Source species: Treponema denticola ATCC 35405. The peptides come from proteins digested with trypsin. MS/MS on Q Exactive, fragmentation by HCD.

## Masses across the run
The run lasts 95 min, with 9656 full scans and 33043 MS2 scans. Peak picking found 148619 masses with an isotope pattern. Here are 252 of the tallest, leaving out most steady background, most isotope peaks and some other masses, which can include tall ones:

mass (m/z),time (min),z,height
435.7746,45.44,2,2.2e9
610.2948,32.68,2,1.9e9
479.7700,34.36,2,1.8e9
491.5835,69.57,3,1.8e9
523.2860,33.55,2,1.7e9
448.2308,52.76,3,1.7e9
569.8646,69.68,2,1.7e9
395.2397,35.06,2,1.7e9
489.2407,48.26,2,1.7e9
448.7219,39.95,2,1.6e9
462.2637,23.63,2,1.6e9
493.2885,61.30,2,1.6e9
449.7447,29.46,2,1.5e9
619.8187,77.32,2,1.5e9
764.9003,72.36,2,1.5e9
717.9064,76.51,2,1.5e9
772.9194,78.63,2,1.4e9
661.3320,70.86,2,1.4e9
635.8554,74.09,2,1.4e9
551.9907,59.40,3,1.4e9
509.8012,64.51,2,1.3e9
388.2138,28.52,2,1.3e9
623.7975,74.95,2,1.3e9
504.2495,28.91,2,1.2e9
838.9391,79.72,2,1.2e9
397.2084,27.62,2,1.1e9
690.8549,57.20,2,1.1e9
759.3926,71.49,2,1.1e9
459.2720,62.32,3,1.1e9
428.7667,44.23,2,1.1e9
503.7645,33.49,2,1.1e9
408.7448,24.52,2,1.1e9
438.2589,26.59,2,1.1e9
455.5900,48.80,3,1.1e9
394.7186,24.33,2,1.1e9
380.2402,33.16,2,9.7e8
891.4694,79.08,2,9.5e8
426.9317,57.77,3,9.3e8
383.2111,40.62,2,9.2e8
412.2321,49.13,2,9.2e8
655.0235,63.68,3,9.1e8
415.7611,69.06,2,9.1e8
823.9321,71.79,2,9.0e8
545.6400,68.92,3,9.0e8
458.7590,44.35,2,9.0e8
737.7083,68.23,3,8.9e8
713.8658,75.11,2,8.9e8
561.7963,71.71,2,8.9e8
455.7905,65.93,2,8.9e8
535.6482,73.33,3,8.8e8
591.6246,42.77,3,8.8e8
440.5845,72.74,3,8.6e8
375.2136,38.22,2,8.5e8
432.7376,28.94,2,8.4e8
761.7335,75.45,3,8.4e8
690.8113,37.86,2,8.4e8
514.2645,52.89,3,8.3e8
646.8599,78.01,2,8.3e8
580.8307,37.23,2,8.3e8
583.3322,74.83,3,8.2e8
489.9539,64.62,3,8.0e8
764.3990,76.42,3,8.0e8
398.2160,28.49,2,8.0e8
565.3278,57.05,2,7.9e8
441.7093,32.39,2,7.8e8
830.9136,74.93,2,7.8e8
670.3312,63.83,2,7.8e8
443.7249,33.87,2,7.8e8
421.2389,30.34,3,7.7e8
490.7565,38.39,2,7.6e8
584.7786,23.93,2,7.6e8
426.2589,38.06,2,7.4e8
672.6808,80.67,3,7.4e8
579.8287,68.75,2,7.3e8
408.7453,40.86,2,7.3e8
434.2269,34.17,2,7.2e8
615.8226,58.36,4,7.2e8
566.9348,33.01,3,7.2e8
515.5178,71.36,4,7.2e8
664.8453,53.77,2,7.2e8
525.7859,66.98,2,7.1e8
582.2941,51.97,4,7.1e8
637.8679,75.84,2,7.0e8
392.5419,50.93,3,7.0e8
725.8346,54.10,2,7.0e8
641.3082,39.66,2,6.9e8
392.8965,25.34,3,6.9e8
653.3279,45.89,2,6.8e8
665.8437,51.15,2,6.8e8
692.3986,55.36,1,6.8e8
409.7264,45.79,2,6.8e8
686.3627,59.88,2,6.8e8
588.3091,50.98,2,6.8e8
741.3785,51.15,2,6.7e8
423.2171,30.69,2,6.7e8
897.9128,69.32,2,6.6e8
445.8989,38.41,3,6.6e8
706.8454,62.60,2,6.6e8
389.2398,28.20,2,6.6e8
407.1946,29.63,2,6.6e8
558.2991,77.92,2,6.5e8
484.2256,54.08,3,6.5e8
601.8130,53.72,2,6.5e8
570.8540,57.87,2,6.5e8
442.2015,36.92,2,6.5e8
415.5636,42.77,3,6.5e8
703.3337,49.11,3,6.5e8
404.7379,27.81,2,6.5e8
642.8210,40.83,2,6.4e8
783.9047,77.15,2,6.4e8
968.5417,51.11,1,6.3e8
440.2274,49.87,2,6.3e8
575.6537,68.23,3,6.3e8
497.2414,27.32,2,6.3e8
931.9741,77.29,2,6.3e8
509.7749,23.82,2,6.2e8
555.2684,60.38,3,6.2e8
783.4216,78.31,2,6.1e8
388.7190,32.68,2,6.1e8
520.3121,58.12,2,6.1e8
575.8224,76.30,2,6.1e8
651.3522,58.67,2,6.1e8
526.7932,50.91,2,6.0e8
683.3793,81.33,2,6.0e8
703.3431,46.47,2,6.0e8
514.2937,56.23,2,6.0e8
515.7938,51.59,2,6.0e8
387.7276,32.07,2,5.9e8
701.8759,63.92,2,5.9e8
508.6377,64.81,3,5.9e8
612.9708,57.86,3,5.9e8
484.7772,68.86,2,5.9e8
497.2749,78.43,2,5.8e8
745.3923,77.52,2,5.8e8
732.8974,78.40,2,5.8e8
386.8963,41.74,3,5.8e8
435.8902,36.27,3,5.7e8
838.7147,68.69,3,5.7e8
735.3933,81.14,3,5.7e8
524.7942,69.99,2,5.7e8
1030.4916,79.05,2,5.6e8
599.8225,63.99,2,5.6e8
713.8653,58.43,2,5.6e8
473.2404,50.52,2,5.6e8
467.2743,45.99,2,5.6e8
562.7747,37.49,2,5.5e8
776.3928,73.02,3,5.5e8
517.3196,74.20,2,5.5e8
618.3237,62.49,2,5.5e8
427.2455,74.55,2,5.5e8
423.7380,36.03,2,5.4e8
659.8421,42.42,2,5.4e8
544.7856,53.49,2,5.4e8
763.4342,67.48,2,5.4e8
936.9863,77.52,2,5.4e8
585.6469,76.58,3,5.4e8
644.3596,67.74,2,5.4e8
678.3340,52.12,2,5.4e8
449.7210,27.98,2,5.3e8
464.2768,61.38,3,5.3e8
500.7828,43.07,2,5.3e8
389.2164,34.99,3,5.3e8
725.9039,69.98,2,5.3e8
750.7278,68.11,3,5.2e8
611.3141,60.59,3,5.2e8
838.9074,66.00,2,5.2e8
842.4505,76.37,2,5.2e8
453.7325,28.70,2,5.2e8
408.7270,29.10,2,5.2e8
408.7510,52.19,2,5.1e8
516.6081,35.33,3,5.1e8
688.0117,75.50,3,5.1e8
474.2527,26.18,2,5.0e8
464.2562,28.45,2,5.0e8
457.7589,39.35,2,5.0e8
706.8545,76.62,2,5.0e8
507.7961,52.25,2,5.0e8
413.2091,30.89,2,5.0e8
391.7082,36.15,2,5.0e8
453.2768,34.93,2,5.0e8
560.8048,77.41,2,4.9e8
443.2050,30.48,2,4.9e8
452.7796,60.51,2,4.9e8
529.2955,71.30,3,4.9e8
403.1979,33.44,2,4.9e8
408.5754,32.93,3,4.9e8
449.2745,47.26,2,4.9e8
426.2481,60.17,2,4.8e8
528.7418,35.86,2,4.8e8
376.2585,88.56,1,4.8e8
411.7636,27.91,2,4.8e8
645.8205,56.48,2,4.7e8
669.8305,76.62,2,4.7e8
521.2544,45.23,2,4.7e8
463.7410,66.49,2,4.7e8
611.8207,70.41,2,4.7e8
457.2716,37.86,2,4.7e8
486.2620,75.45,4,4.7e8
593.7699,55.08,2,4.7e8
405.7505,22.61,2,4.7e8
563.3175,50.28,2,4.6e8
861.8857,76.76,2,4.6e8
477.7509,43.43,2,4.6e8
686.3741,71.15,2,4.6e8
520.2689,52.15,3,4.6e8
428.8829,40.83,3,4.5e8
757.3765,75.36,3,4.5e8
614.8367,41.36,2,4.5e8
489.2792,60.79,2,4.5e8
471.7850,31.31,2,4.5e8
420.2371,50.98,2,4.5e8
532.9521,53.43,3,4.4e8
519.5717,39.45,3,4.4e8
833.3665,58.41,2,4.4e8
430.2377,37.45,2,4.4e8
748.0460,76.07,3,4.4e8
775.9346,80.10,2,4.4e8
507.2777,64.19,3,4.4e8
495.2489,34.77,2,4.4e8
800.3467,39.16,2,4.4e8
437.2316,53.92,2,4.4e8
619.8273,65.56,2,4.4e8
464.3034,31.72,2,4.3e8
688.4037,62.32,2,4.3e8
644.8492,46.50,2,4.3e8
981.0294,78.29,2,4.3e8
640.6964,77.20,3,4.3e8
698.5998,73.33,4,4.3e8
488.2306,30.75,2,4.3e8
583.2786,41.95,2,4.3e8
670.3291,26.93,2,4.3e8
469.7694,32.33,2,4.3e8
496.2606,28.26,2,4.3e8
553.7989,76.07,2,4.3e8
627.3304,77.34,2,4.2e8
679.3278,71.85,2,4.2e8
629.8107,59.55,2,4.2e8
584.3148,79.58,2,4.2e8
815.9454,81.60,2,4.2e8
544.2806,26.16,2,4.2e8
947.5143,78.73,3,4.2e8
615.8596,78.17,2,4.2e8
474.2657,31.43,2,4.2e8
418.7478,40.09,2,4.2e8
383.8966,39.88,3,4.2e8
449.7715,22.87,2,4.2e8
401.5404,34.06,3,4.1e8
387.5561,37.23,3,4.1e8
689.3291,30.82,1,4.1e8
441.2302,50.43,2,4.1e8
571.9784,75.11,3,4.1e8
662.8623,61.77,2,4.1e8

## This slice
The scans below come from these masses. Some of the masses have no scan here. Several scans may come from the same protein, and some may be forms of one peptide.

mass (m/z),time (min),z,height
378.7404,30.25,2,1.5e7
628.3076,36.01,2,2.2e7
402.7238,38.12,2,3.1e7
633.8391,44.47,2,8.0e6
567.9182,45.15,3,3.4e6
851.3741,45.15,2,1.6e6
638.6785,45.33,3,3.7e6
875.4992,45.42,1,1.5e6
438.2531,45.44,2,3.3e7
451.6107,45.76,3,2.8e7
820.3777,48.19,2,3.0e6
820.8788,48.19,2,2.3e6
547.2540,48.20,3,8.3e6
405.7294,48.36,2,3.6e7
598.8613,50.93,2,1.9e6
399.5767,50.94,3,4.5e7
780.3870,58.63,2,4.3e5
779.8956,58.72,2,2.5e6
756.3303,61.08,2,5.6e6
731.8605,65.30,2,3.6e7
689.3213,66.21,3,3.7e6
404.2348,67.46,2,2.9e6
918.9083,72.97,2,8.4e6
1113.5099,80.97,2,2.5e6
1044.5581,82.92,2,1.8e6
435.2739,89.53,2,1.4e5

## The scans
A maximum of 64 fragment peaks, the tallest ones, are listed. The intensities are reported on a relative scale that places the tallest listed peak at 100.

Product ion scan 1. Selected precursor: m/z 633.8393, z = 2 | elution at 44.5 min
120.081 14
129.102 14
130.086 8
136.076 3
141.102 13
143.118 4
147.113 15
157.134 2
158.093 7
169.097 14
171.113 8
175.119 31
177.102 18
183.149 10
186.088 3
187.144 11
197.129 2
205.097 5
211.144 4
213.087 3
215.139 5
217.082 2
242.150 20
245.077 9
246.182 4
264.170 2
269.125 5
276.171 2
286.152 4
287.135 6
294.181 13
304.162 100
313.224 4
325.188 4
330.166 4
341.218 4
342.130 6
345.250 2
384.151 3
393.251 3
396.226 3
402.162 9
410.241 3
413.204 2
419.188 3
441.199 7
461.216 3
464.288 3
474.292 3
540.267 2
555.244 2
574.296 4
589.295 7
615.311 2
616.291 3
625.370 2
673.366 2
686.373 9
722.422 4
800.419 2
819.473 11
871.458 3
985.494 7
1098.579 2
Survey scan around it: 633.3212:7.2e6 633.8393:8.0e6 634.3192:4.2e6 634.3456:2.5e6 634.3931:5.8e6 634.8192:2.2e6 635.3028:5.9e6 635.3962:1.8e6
Annotation:
147.113 → y1 +K
246.182 → y2 +V
345.250 → y3 +V
474.292 → y4 +E
686.373 → y6 +PD
800.419 → y7 +N
871.458 → y8 +A
985.494 → y9 +N
1098.579 → y10 +I
169.097 → b2 +AP
396.226 → b4 +IN
129.102 → y1-H2O
130.086 → y1-NH3
264.170 → b3-H2O
141.102 → a2
Ranked matches:
  APINANPDEVVK (very high, 99%)

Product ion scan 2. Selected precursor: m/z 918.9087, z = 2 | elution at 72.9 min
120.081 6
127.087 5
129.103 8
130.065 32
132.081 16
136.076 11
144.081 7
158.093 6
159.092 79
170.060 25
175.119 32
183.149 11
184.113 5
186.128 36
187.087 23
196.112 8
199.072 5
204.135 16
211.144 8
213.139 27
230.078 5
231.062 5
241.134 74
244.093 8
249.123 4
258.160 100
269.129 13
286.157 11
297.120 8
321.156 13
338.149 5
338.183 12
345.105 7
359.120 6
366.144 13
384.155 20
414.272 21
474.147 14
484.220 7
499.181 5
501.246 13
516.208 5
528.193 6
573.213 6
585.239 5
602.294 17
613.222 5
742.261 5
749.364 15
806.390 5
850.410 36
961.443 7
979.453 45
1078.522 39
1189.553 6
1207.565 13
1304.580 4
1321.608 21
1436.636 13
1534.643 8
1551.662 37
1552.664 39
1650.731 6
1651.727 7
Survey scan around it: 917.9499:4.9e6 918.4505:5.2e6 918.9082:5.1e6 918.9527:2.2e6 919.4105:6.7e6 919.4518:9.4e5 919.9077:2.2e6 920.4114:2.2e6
Annotation:
175.119 → y1 +R
338.183 → y2 +Y
501.246 → y3 +Y
602.294 → y4 +T
749.364 → y5 +F
850.410 → y6 +T
979.453 → y7 +E
1078.522 → y8 +V
1207.565 → y9 +E
1321.608 → y10 +N
1436.636 → y11 +D
1551.662 → y12 +D
1650.731 → y13 +V
286.157 → b2 +WV
516.208 → b4 +DD
158.093 → y1-NH3
321.156 → y2-NH3
484.220 → y3-NH3
961.443 → y7-H2O
1189.553 → y9-H2O
1304.580 → y10-NH3
1534.643 → y12-NH3
613.222 → b5-NH3
258.160 → a2
230.078 → internal DN
231.062 → internal DD
244.093 → internal NE
249.123 → internal TF
345.105 → internal DDN
359.120 → internal DNE
474.147 → internal DDNE
120.081 → immonium F
136.076 → immonium Y
159.092 → immonium W
1552.664 → y12 M+1
1651.727 → y13 M+1
Ranked matches:
  WVDDNEVETFTYYR (very high, 99%)

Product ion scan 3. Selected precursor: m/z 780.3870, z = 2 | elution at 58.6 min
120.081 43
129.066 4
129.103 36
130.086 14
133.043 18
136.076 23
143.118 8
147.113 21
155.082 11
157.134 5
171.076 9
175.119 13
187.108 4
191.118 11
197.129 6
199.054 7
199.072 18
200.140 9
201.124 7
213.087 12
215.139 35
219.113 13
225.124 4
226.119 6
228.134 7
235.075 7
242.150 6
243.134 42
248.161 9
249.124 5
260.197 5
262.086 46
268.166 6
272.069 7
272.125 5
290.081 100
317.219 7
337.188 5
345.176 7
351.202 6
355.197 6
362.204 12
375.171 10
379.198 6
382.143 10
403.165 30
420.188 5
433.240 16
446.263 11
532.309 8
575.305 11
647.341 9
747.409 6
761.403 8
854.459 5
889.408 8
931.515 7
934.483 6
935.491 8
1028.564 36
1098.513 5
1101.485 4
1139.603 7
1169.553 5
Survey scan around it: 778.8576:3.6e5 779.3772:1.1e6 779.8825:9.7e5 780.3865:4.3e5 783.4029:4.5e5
Annotation:
147.113 → y1 +K
260.197 → y2 +I
317.219 → y3 +G
446.263 → y4 +E
575.305 → y5 +E
761.403 → y7 +SV
931.515 → y9 +GL
1028.564 → y10 +P
290.081 → b2 +C[+57.0215]E
403.165 → b3 +I
129.103 → y1-H2O
130.086 → y1-NH3
1139.603 → y11-H2O
272.069 → b2-H2O
133.043 → a1
262.086 → a2
375.171 → a3
155.082 → internal PG
187.108 → internal SV
201.124 → internal LS
215.139 → internal EI-CO
225.124 → internal EI-H2O
243.134 → internal EI
268.166 → internal PGL
355.197 → internal PGLS
Ranked matches:
  C[+57.0215]EIQ[+0.9840]PGLSVEEGIK (high, 85%)
  C[+57.0215]EIQPGLSVEEGIK isolated at M+1 (very low, 5%)
The extra dalton could be deamidation or an isotope peak.

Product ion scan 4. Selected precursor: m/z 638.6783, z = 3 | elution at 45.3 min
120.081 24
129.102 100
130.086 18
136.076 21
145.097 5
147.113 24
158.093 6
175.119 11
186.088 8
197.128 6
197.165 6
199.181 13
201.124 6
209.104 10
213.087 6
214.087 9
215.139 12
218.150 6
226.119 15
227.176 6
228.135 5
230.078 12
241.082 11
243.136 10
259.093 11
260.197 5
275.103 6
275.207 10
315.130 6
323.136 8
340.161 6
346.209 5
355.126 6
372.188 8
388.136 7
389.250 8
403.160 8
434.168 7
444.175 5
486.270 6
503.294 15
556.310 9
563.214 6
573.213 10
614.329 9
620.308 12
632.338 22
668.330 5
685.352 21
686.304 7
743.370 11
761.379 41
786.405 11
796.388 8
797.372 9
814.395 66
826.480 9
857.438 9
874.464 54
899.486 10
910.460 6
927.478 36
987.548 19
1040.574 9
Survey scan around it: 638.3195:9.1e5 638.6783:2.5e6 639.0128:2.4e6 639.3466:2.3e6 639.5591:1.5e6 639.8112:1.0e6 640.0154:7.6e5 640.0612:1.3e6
Annotation:
147.113 → y1 +K
275.207 → y2 +K
389.250 → y3 +N
503.294 → y4 +N
632.338 → y5 +E
761.379 → y6 +E
874.464 → y7 +L
987.548 → y8 +I
556.310 → b5
685.352 → b6 +E
814.395 → b7 +E
927.478 → b8 +I
129.102 → y1-H2O
130.086 → y1-NH3
486.270 → y4-NH3
614.329 → y5-H2O
743.370 → y6-H2O
372.188 → y6-H2O++
857.438 → y7-NH3
668.330 → b6-NH3
796.388 → b7-H2O
797.372 → b7-NH3
910.460 → b8-NH3
786.405 → a7
899.486 → a8
158.093 → internal NA-CO
186.088 → internal NA
199.181 → internal II-CO
215.139 → internal EI-CO
227.176 → internal II
228.135 → internal IN
241.082 → internal EE-H2O
243.136 → internal EI
259.093 → internal EE
315.130 → internal NAE
388.136 → internal EEE
444.175 → internal NAEE
Ranked matches:
  KINAEEEIILEENNKK (very high, 99%)

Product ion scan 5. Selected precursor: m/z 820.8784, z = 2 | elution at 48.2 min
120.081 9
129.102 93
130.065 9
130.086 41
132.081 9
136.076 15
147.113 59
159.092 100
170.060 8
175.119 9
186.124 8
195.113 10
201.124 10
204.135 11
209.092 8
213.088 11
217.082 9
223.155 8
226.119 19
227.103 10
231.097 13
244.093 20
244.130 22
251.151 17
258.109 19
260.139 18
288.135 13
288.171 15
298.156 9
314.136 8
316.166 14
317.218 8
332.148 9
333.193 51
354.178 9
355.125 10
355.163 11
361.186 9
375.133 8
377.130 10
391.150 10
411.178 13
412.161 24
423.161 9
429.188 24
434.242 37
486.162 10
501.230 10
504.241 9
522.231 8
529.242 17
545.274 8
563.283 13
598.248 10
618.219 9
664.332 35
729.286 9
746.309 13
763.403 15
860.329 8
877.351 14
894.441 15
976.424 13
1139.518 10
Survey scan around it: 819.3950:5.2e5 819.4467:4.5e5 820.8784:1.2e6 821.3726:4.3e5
Annotation:
147.113 → y1 +K
333.193 → y2 +W
434.242 → y3 +T
563.283 → y4 +E
664.332 → y5 +T
763.403 → y6 +V
894.441 → y7 +M
1139.518 → y9 +NM
244.130 → b2 +KD
501.230 → b4 +QE
746.309 → b6 +NM
877.351 → b7 +M
976.424 → b8 +V
129.102 → y1-H2O
130.086 → y1-NH3
316.166 → y2-NH3
545.274 → y4-H2O
504.241 → y8-H2O++
226.119 → b2-H2O
227.103 → b2-NH3
354.178 → b3-H2O
355.163 → b3-NH3
598.248 → b5-NH3
729.286 → b6-NH3
860.329 → b7-NH3
201.124 → internal VT
213.088 → internal TE-H2O
231.097 → internal TE
244.093 → internal DQ
258.109 → internal QE
260.139 → internal TW-CO
288.135 → internal TW
314.136 → internal TET-H2O
332.148 → internal TET
375.133 → internal ENM
377.130 → internal NMM
159.092 → immonium W
Ranked matches:
  KDQENMMVTETWK isolated at M+1 (very high, 99%)

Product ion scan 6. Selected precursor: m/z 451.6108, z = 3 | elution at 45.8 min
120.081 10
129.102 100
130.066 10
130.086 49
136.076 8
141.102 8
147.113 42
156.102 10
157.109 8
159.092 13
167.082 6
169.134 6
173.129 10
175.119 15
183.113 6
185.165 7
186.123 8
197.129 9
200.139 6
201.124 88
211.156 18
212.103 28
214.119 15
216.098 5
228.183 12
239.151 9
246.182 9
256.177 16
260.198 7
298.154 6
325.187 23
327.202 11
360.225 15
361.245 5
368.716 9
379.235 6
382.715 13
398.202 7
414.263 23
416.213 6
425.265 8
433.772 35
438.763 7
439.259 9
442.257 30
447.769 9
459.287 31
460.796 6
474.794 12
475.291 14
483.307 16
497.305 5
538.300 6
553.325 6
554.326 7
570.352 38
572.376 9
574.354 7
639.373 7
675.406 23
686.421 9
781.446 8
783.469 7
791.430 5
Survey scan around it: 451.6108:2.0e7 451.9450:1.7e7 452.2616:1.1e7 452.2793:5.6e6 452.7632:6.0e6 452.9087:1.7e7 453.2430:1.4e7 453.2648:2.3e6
Annotation:
147.113 → y1 +K
246.182 → y2 +V
360.225 → y3 +N
572.376 → y5 +LV
686.421 → y6 +N
783.469 → y7 +P
256.177 → b2 +RV
442.257 → b3 +W
570.352 → b4 +K
781.446 → b6 +PN
447.769 → b7++ +L
497.305 → b8++ +V
554.326 → b9++ +N
129.102 → y1-H2O
130.086 → y1-NH3
239.151 → b2-NH3
120.081 → b2-NH3++
553.325 → b4-NH3
382.715 → b6-NH3++
438.763 → b7-H2O++
439.259 → b7-NH3++
228.183 → a2
414.263 → a3
325.187 → internal PNL
327.202 → internal NLV
538.300 → internal PNLVN
159.092 → immonium W
Ranked matches:
  RVWKPNLVNVK (very high, 99%)

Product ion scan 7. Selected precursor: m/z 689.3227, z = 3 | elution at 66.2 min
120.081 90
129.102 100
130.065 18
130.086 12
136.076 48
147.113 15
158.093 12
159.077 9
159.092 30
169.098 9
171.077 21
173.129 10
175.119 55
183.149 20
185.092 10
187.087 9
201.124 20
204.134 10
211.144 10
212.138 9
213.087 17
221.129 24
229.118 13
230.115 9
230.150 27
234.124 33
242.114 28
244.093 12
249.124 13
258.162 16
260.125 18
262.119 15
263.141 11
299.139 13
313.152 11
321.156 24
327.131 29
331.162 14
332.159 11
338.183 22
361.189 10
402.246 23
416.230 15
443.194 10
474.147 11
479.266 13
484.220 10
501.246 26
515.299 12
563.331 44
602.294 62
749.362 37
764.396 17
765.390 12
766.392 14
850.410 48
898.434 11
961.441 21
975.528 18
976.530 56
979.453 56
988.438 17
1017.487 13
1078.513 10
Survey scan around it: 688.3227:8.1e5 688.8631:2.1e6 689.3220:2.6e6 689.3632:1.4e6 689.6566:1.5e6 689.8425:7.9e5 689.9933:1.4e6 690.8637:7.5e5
Relative to scan 2, the neutral mass is about 229.14 Da heavier. The peaks in common include scan 2's y1, y2, y3, y4, y5, y6, y7 and y8. Moved by the same mass: scan 2's b2 to 515.299 (b4 here).
Annotation:
175.119 → y1 +R
338.183 → y2 +Y
501.246 → y3 +Y
602.294 → y4 +T
749.362 → y5 +F
850.410 → y6 +T
979.453 → y7 +E
1078.513 → y8 +V
230.150 → b2 +TK
416.230 → b3 +W
515.299 → b4 +V
988.438 → b8
158.093 → y1-NH3
321.156 → y2-NH3
484.220 → y3-NH3
961.441 → y7-H2O
212.138 → b2-H2O
201.124 → internal EV-CO
221.129 → internal TF-CO
229.118 → internal EV
244.093 → internal NE
249.124 → internal TF
474.147 → internal DDNE
120.081 → immonium F
136.076 → immonium Y
159.092 → immonium W
Ranked matches:
  TKWVDDNEVETFTYYR (very high, 98%)

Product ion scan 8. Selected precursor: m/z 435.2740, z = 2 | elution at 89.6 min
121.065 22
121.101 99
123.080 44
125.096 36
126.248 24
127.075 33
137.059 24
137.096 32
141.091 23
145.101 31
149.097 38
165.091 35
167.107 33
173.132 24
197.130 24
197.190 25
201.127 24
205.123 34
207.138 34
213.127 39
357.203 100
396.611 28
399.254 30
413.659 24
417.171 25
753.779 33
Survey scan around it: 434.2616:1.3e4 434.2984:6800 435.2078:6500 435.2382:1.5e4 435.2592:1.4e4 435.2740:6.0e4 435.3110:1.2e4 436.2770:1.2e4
Annotation: -
Ranked matches: no peptide assigned

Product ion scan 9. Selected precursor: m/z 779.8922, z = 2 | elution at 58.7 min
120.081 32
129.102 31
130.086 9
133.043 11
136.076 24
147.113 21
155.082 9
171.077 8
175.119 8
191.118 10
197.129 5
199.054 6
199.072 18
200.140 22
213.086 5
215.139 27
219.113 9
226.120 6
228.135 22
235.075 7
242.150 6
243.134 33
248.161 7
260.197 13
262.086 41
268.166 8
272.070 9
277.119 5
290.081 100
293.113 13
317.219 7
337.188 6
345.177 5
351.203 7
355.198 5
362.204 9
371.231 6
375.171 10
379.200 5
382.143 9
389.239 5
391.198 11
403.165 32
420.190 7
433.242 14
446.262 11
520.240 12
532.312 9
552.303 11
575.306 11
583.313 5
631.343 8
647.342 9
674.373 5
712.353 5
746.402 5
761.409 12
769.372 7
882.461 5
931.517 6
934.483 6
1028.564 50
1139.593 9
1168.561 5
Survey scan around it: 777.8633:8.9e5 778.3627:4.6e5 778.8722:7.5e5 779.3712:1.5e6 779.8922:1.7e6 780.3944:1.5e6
Compared with scan 3, the neutral mass is about 0.99 Da lighter. The peaks in common include that scan's y1, y2, y3, y4, y5, y7, y9 and y10.
Annotation:
147.113 → y1 +K
260.197 → y2 +I
317.219 → y3 +G
446.262 → y4 +E
575.306 → y5 +E
674.373 → y6 +V
761.409 → y7 +S
931.517 → y9 +GL
1028.564 → y10 +P
290.081 → b2 +C[+57.0215]E
403.165 → b3 +I
129.102 → y1-H2O
130.086 → y1-NH3
1139.593 → y11-NH3
272.070 → b2-H2O
133.043 → a1
262.086 → a2
375.171 → a3
155.082 → internal PG
215.139 → internal EI-CO
226.120 → internal QP
242.150 → internal IQ
243.134 → internal EI
268.166 → internal PGL
355.198 → internal PGLS
583.313 → internal PGLSVE
Ranked matches:
  C[+57.0215]EIQPGLSVEEGIK (very high, 99%)

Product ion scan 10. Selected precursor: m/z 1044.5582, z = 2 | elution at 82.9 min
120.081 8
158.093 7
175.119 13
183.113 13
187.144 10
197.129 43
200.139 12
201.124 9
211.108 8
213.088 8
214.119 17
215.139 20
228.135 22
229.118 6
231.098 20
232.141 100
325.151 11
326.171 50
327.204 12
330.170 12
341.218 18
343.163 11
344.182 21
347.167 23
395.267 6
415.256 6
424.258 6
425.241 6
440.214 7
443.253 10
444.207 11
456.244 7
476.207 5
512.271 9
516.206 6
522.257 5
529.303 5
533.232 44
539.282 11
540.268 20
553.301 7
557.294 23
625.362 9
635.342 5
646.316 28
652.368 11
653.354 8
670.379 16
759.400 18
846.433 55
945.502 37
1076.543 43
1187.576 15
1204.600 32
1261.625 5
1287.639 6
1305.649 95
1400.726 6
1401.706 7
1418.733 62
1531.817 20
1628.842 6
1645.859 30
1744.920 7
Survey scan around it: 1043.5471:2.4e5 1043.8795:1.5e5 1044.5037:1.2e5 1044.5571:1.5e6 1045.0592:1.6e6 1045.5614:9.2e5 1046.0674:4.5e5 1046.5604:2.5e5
Annotation:
175.119 → y1 +R
232.141 → y2 +G
347.167 → y3 +D
476.207 → y4 +E
533.232 → y5 +G
646.316 → y6 +L
759.400 → y7 +L
846.433 → y8 +S
945.502 → y9 +V
1076.543 → y10 +M
1204.600 → y11 +Q
1305.649 → y12 +T
1418.733 → y13 +L
1531.817 → y14 +L
1645.859 → y15 +N
1744.920 → y16 +V
215.139 → b2 +IT
344.182 → b3 +E
443.253 → b4 +V
557.294 → b5 +N
670.379 → b6 +L
158.093 → y1-NH3
516.206 → y5-NH3
1187.576 → y11-NH3
1287.639 → y12-H2O
1400.726 → y13-H2O
1401.706 → y13-NH3
1628.842 → y15-NH3
197.129 → b2-H2O
326.171 → b3-H2O
425.241 → b4-H2O
539.282 → b5-H2O
540.268 → b5-NH3
652.368 → b6-H2O
653.354 → b6-NH3
187.144 → a2
415.256 → a4
529.303 → a5
183.113 → internal SL-H2O
200.139 → internal NL-CO
201.124 → internal SL
211.108 → internal EV-H2O
213.088 → internal TE-H2O
214.119 → internal VN
228.135 → internal NL
229.118 → internal EV
231.098 → internal TE
325.151 → internal EVN-H2O
327.204 → internal VNL
341.218 → internal NLL
343.163 → internal EVN
444.207 → internal TEVN
456.244 → internal EVNL
Ranked matches:
  ITEVNLLTQMVSLLGEDGR (very high, 99%)

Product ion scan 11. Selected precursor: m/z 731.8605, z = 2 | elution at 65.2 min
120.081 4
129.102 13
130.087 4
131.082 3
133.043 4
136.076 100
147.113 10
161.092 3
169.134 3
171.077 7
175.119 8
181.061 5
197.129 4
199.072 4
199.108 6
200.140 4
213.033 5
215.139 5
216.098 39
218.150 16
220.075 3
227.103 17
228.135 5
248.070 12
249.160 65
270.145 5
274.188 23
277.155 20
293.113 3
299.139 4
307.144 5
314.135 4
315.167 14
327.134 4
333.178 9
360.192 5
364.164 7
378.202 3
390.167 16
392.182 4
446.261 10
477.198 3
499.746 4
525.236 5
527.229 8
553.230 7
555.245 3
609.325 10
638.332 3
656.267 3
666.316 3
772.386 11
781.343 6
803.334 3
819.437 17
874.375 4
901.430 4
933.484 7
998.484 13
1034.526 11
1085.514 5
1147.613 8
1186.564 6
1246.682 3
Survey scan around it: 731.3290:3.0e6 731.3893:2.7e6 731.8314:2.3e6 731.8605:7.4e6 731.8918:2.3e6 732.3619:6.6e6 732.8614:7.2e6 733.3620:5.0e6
Annotation:
147.113 → y1 +K
218.150 → y2 +A
333.178 → y3 +D
446.261 → y4 +L
609.325 → y5 +Y
772.386 → y6 +Y
901.430 → y7 +E
998.484 → y8 +P
499.746 → y8++
1085.514 → y9 +S
1186.564 → y10 +T
277.155 → b2 +YL
378.202 → b3 +T
129.102 → y1-H2O
130.087 → y1-NH3
200.140 → y2-H2O
315.167 → y3-H2O
360.192 → b3-H2O
249.160 → a2
197.129 → internal LT-H2O
199.108 → internal PE-CO
215.139 → internal LT
227.103 → internal PE
293.113 → internal EY
299.139 → internal YY-CO
314.135 → internal SPE
327.134 → internal YY
390.167 → internal PEY
392.182 → internal YLD
477.198 → internal SPEY
553.230 → internal PEYY
555.245 → internal YYLD
666.316 → internal PEYYL
781.343 → internal PEYYLD
136.076 → immonium Y
Ranked matches:
  YLTSPEYYLDAK (very high, 99%)

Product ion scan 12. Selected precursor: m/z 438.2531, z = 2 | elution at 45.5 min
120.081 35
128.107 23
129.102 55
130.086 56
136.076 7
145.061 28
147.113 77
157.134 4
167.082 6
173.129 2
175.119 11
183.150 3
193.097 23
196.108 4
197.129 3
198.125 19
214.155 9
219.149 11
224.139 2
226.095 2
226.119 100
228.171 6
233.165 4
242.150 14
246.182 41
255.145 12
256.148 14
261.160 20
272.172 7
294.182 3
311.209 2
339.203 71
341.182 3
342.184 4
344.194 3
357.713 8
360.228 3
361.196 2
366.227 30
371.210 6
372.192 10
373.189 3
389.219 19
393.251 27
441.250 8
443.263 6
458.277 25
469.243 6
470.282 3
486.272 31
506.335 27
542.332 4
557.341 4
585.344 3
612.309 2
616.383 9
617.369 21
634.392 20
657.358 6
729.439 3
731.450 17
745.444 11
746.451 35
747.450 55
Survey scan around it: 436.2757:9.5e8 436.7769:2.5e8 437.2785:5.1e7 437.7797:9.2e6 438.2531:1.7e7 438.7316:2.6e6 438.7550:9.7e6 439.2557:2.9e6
Annotation:
147.113 → y1 +K
246.182 → y2 +V
393.251 → y3 +F
506.335 → y4 +L
634.392 → y5 +Q
731.450 → y6 +P
366.227 → y6++
145.061 → b2 +GS
129.102 → y1-H2O
130.086 → y1-NH3
228.171 → y2-H2O
617.369 → y5-NH3
357.713 → y6-NH3++
612.309 → b6-H2O
339.203 → internal PQL
360.228 → internal LFV
389.219 → internal QLF
486.272 → internal PQLF
585.344 → internal PQLFV
120.081 → immonium F
Ranked matches:
  GSPQLFVK (high, 95%)

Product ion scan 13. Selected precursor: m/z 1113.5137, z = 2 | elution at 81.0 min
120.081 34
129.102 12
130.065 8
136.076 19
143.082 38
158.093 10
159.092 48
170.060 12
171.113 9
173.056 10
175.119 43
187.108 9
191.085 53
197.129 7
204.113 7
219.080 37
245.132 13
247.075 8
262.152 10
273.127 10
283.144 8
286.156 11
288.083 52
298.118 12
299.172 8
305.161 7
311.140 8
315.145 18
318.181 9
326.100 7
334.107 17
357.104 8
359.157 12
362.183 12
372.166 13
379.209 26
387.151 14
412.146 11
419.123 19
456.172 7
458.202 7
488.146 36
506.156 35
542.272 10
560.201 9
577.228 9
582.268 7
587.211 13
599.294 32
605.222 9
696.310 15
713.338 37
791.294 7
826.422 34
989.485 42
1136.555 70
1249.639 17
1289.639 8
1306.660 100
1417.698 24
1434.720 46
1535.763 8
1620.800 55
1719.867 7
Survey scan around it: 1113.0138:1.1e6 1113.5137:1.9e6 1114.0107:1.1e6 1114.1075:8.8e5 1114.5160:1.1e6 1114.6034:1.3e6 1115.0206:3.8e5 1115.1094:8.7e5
Annotation:
175.119 → y1 +R
379.209 → y3 +GF
542.272 → y4 +Y
599.294 → y5 +G
713.338 → y6 +N
826.422 → y7 +L
989.485 → y8 +Y
1136.555 → y9 +F
1249.639 → y10 +I
1306.660 → y11 +G
1434.720 → y12 +Q
1620.800 → y13 +W
1719.867 → y14 +V
219.080 → b2 +SM
334.107 → b3 +D
506.156 → b5 +GD
605.222 → b6 +V
158.093 → y1-NH3
305.161 → y2-NH3
362.183 → y3-NH3
582.268 → y5-NH3
696.310 → y6-NH3
1289.639 → y11-NH3
1417.698 → y12-NH3
488.146 → b5-H2O
587.211 → b6-H2O
191.085 → a2
577.228 → a6
171.113 → internal GI
173.056 → internal DG
247.075 → internal MD
283.144 → internal FY-CO
286.156 → internal VW
288.083 → internal DGD
299.172 → internal QGI
311.140 → internal FY
315.145 → internal WQ
318.181 → internal GIF
372.166 → internal WQG
387.151 → internal DGDV
419.123 → internal MDGD
458.202 → internal GDVW
120.081 → immonium F
136.076 → immonium Y
159.092 → immonium W
Ranked matches:
  SMDGDVWQGIFYLNGYGFR isolated at M+1 (very high, 99%)

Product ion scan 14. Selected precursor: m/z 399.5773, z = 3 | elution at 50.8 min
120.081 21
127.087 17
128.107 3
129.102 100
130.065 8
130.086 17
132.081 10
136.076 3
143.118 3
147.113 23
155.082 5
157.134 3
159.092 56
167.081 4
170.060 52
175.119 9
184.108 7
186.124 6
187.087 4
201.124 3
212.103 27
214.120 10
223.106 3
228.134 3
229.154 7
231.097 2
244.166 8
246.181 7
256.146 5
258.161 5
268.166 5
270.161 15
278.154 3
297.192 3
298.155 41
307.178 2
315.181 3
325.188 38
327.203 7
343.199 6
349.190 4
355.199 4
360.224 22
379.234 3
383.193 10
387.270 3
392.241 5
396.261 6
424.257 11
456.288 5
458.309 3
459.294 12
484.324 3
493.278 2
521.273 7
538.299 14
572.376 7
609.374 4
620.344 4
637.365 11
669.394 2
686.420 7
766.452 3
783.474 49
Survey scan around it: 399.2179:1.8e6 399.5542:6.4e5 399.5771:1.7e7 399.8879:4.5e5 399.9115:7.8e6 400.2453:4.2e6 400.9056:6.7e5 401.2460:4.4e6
Compared with scan 6, the neutral mass is about 156.10 Da lighter. The peaks in common include scan 6's y1, y2, y3, y5, y6 and y7.
Annotation:
147.113 → y1 +K
246.181 → y2 +V
360.224 → y3 +N
459.294 → y4 +V
572.376 → y5 +L
686.420 → y6 +N
783.474 → y7 +P
392.241 → y7++
456.288 → y8++ +K
129.102 → y1-H2O
130.086 → y1-NH3
229.154 → y2-NH3
343.199 → y3-NH3
669.394 → y6-NH3
766.452 → y7-NH3
258.161 → a2
325.188 → internal PNL
327.203 → internal NLV
424.257 → internal PNLV
538.299 → internal PNLVN
637.365 → internal PNLVNV
159.092 → immonium W
Ranked matches:
  VWKPNLVNVK (very high, 99%)

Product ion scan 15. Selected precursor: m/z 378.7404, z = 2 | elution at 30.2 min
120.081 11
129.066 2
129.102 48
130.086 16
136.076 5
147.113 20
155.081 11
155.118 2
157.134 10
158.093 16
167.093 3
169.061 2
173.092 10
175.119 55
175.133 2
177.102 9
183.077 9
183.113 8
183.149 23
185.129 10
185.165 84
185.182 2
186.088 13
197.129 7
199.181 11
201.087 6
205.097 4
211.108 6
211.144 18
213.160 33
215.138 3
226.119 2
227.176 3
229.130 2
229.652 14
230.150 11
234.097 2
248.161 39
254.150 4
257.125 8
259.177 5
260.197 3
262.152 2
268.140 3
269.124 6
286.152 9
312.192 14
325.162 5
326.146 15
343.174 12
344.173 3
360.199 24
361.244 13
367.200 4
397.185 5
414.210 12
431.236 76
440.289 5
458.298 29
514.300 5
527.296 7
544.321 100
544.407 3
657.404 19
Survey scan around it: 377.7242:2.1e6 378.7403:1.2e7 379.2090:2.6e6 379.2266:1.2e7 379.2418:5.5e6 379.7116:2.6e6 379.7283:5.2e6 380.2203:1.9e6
Annotation:
175.119 → y1 +R
360.199 → y3 +GQ
431.236 → y4 +A
544.321 → y5 +I
657.404 → y6 +L
213.160 → b2 +VL
158.093 → y1-NH3
286.152 → y2-NH3
343.174 → y3-NH3
414.210 → y4-NH3
527.296 → y5-NH3
185.165 → a2
129.066 → internal AG
157.134 → internal IA-CO
185.129 → internal IA
186.088 → internal GQ
199.181 → internal LI-CO
227.176 → internal LI
257.125 → internal AGQ
Ranked matches:
  VLIAGQR (very high, 98%)

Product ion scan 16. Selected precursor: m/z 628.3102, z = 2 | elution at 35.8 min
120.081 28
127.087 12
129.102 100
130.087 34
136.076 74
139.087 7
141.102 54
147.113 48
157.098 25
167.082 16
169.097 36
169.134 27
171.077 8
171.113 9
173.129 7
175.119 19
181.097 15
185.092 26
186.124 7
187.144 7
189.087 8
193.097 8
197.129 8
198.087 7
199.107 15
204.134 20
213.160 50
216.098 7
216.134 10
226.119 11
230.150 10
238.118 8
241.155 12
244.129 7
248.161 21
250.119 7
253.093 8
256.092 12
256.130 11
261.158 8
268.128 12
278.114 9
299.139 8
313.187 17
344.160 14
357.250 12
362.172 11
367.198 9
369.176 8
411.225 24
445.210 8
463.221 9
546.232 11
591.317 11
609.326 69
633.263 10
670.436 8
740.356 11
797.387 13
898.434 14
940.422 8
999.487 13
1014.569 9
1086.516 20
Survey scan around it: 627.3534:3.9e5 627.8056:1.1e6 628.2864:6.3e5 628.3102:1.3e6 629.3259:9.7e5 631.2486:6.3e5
Annotation:
147.113 → y1 +K
248.161 → y2 +T
411.225 → y3 +Y
609.326 → y5 +PT
797.387 → y7 +GM
898.434 → y8 +T
999.487 → y9 +T
1086.516 → y10 +S
169.097 → b2 +AP
256.130 → b3 +S
129.102 → y1-H2O
130.087 → y1-NH3
230.150 → y2-H2O
591.317 → y5-H2O
362.172 → y6-NH3++
238.118 → b3-H2O
141.102 → a2
157.098 → internal PS-CO
167.082 → internal PS-H2O
171.077 → internal ST-H2O
171.113 → internal PT-CO
181.097 → internal PT-H2O
185.092 → internal PS
189.087 → internal ST
199.107 → internal PT
463.221 → internal PTYT
136.076 → immonium Y
Ranked matches:
  APSTTGMPTYTK isolated at M+1 (very high, 99%)

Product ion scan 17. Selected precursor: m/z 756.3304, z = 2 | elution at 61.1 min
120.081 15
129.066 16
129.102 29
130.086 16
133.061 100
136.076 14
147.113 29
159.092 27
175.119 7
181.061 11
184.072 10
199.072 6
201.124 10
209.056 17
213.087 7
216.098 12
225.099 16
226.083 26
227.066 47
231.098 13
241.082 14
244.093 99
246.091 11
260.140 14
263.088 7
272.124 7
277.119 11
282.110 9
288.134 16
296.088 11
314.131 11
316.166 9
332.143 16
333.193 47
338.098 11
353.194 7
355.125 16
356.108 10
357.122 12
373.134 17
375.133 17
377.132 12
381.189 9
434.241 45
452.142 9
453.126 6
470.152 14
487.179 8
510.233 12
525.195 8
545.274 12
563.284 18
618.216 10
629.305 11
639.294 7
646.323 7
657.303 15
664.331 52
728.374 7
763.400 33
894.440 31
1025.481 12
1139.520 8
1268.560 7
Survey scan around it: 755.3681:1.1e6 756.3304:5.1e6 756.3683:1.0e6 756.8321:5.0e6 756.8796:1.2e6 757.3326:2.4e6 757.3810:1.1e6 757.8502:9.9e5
Annotation:
147.113 → y1 +K
333.193 → y2 +W
434.241 → y3 +T
563.284 → y4 +E
664.331 → y5 +T
763.400 → y6 +V
894.440 → y7 +M
1025.481 → y8 +M
1139.520 → y9 +N
1268.560 → y10 +E
244.093 → b2 +DQ
373.134 → b3 +E
487.179 → b4 +N
618.216 → b5 +M
129.102 → y1-H2O
130.086 → y1-NH3
316.166 → y2-NH3
545.274 → y4-H2O
646.323 → y5-H2O
226.083 → b2-H2O
227.066 → b2-NH3
355.125 → b3-H2O
356.108 → b3-NH3
470.152 → b4-NH3
216.098 → a2
201.124 → internal VT
213.087 → internal TE-H2O
231.098 → internal TE
246.091 → internal NM
260.140 → internal TW-CO
263.088 → internal MM
288.134 → internal TW
332.143 → internal TET
357.122 → internal ENM-H2O
375.133 → internal ENM
377.132 → internal NMM
159.092 → immonium W
Ranked matches:
  DQENMMVTETWK (very high, 99%)

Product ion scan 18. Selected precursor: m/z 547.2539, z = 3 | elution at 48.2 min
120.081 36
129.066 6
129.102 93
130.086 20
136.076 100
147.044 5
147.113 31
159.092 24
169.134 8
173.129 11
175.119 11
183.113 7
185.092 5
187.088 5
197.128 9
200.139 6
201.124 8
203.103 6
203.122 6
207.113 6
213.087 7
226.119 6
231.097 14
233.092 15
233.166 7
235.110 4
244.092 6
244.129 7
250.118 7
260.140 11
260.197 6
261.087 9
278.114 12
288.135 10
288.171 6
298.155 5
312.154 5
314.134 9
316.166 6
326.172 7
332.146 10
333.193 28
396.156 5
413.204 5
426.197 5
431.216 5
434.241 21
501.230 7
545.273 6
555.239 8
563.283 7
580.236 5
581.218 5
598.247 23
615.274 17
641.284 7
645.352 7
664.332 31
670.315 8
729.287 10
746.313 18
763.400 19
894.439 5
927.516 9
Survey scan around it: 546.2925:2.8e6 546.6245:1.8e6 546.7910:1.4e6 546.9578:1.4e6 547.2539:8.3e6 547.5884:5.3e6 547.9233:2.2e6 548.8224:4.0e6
Compared with scan 17, this peptide measures about 128.09 Da heavier. Shared peaks include that scan's y1, y2, y3, y4, y5, y6 and y7. Moved by the same mass: that scan's b3 to 501.230 (b4 here), b4 to 615.274 (b5 here), b5 to 746.313 (b6 here).
Annotation:
147.113 → y1 +K
333.193 → y2 +W
434.241 → y3 +T
563.283 → y4 +E
664.332 → y5 +T
763.400 → y6 +V
894.439 → y7 +M
244.129 → b2 +KD
501.230 → b4 +QE
615.274 → b5 +N
746.313 → b6 +M
129.102 → y1-H2O
130.086 → y1-NH3
316.166 → y2-NH3
545.273 → y4-H2O
226.119 → b2-H2O
598.247 → b5-NH3
729.287 → b6-NH3
314.134 → internal TET-H2O
332.146 → internal TET
431.216 → internal VTET
159.092 → immonium W
Ranked matches:
  KDQENMMVTETWK (very high, 99%)

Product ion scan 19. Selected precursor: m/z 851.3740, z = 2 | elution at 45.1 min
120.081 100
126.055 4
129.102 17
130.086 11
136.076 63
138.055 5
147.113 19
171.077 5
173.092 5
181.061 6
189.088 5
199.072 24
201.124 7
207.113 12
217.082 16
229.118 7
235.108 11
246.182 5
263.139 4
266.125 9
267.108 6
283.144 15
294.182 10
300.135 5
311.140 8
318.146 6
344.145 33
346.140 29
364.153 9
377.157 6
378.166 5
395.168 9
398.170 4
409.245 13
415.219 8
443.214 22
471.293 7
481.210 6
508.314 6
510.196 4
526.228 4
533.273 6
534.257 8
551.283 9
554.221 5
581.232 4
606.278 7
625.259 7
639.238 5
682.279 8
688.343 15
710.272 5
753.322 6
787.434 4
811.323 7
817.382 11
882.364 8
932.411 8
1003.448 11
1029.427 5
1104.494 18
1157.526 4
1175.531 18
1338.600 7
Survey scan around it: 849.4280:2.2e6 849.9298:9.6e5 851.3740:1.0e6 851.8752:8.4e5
Annotation:
147.113 → y1 +K
294.182 → y2 +F
551.283 → y4 +QE
688.343 → y5 +H
817.382 → y6 +E
932.411 → y7 +D
1003.448 → y8 +A
1104.494 → y9 +T
1175.531 → y10 +A
1338.600 → y11 +Y
217.082 → b2 +ES
364.153 → b3 +F
129.102 → y1-H2O
130.086 → y1-NH3
533.273 → y4-H2O
534.257 → y4-NH3
1157.526 → y10-H2O
199.072 → b2-H2O
346.140 → b3-H2O
189.088 → a2
173.092 → internal AT
207.113 → internal SF-CO
235.108 → internal SF
266.125 → internal HQ
267.108 → internal EH
283.144 → internal FY-CO
311.140 → internal FY
377.157 → internal EHQ-H2O
395.168 → internal EHQ
398.170 → internal SFY
510.196 → internal DEHQ
120.081 → immonium F
136.076 → immonium Y
Ranked matches:
  ESFYATADEHQEFK (very high, 99%)

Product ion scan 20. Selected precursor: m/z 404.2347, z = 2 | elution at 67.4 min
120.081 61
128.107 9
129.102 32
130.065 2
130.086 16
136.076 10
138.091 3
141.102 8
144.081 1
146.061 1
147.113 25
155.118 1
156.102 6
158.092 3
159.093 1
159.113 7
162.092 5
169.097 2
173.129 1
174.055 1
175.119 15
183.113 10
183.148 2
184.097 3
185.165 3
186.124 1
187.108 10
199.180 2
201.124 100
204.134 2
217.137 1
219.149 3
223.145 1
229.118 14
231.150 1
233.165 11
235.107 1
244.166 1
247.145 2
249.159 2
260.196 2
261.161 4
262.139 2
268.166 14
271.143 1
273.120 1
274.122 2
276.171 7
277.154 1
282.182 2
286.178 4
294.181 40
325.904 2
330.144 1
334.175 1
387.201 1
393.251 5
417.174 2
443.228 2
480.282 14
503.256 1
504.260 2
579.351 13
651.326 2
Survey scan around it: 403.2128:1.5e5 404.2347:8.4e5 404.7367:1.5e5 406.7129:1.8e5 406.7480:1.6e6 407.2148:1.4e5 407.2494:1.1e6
Annotation:
147.113 → y1 +K
294.181 → y2 +F
393.251 → y3 +V
480.282 → y4 +S
579.351 → y5 +V
229.118 → b2 +DL
129.102 → y1-H2O
130.086 → y1-NH3
276.171 → y2-H2O
277.154 → y2-NH3
201.124 → a2
159.113 → internal VS-CO
169.097 → internal VS-H2O
187.108 → internal VS
219.149 → internal VF-CO
247.145 → internal VF
268.166 → internal VSV-H2O
286.178 → internal VSV
334.175 → internal SVF
120.081 → immonium F
Ranked matches:
  DLVSVFK (high, 85%)

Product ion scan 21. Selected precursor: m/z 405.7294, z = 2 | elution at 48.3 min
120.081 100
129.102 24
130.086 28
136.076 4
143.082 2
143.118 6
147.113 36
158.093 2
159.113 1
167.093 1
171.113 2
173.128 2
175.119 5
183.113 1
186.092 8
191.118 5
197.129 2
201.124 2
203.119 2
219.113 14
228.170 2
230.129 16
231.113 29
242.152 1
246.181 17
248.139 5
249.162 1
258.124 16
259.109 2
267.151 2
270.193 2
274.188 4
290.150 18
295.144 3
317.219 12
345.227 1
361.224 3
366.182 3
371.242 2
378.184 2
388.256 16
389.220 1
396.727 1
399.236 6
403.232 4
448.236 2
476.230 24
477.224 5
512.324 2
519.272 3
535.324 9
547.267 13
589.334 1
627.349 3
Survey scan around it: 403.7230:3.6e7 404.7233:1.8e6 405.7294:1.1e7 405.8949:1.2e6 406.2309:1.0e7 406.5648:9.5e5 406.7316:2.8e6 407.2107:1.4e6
Annotation:
147.113 → y1 +K
246.181 → y2 +V
317.219 → y3 +A
388.256 → y4 +A
535.324 → y5 +F
129.102 → y1-H2O
130.086 → y1-NH3
228.170 → y2-H2O
258.124 → b2-H2O
259.109 → b2-NH3
476.230 → b4-H2O
547.267 → b5-H2O
248.139 → a2
396.727 → precursor-H2O++
143.082 → internal AA
143.118 → internal AV-CO
171.113 → internal AV
191.118 → internal FA-CO
219.113 → internal FA
242.152 → internal AAV
267.151 → internal FF-CO
290.150 → internal FAA
295.144 → internal FF
366.182 → internal FFA
389.220 → internal FAAV
120.081 → immonium F
Ranked matches:
  QFFAAVK (very high, 99%)

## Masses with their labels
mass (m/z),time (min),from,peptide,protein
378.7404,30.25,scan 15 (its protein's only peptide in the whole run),VLIAGQR,ParB-like nuclease domain protein (Q73KN0) (rests on one peptide)
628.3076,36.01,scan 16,APSTTGMPTYTK isolated at M+1,Lipoprotein (Q73M18)
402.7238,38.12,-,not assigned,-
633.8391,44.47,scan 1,APINANPDEVVK,Tpl protein (Q73RH5)
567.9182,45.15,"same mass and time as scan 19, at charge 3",ESFYATADEHQEFK,Tpl protein (Q73RH5)
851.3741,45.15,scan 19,ESFYATADEHQEFK,Tpl protein (Q73RH5)
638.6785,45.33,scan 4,KINAEEEIILEENNKK,Tpl protein (Q73RH5)
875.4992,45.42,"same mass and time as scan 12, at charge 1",GSPQLFVK,Lipoprotein (Q73M18)
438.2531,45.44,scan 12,GSPQLFVK,Lipoprotein (Q73M18)
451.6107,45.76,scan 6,RVWKPNLVNVK,rpmB
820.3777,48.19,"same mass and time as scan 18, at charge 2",KDQENMMVTETWK,Lipoprotein (Q73M18)
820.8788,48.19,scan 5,KDQENMMVTETWK isolated at M+1,Lipoprotein (Q73M18)
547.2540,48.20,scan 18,KDQENMMVTETWK,Lipoprotein (Q73M18)
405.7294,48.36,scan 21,QFFAAVK,Lipoprotein (Q73M18)
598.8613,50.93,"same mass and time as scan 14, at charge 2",VWKPNLVNVK,rpmB
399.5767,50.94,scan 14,VWKPNLVNVK,rpmB
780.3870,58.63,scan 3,C[+57.0215]EIQ[+0.9840]PGLSVEEGIK,Lipoprotein (Q73M18)
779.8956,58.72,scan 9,C[+57.0215]EIQPGLSVEEGIK,Lipoprotein (Q73M18)
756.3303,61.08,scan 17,DQENMMVTETWK,Lipoprotein (Q73M18)
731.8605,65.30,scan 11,YLTSPEYYLDAK,Lipoprotein (Q73M18)
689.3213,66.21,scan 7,TKWVDDNEVETFTYYR,Lipoprotein (Q73M18)
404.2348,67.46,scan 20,DLVSVFK,Tpl protein (Q73RH5)
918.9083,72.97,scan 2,WVDDNEVETFTYYR,Lipoprotein (Q73M18)
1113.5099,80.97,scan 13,SMDGDVWQGIFYLNGYGFR isolated at M+1,Lipoprotein (Q73M18)
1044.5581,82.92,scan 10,ITEVNLLTQMVSLLGEDGR,Tpl protein (Q73RH5)
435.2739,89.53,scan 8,not assigned,-

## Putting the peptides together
- Scans 1, 4, 10, 19 and 20: 5 peptides of Tpl protein (TDE_0113, Q73RH5). These scans cover residues 46-59, 83-94, 98-113, 164-170 and 267-285 of its 304 residues.
- Scans 2, 3, 5, 7, 9, 11, 12, 13, 16, 17, 18 and 21: 10 peptides of Lipoprotein (TDE_1693, Q73M18). These scans cover residues 85-115, 127-140, 162-180 and 186-222 of its 262 residues.
- Scans 6 and 14: 2 peptides of Large ribosomal subunit protein bL28 (rpmB, Q73P09). These scans cover residues 27-37 of its 63 residues.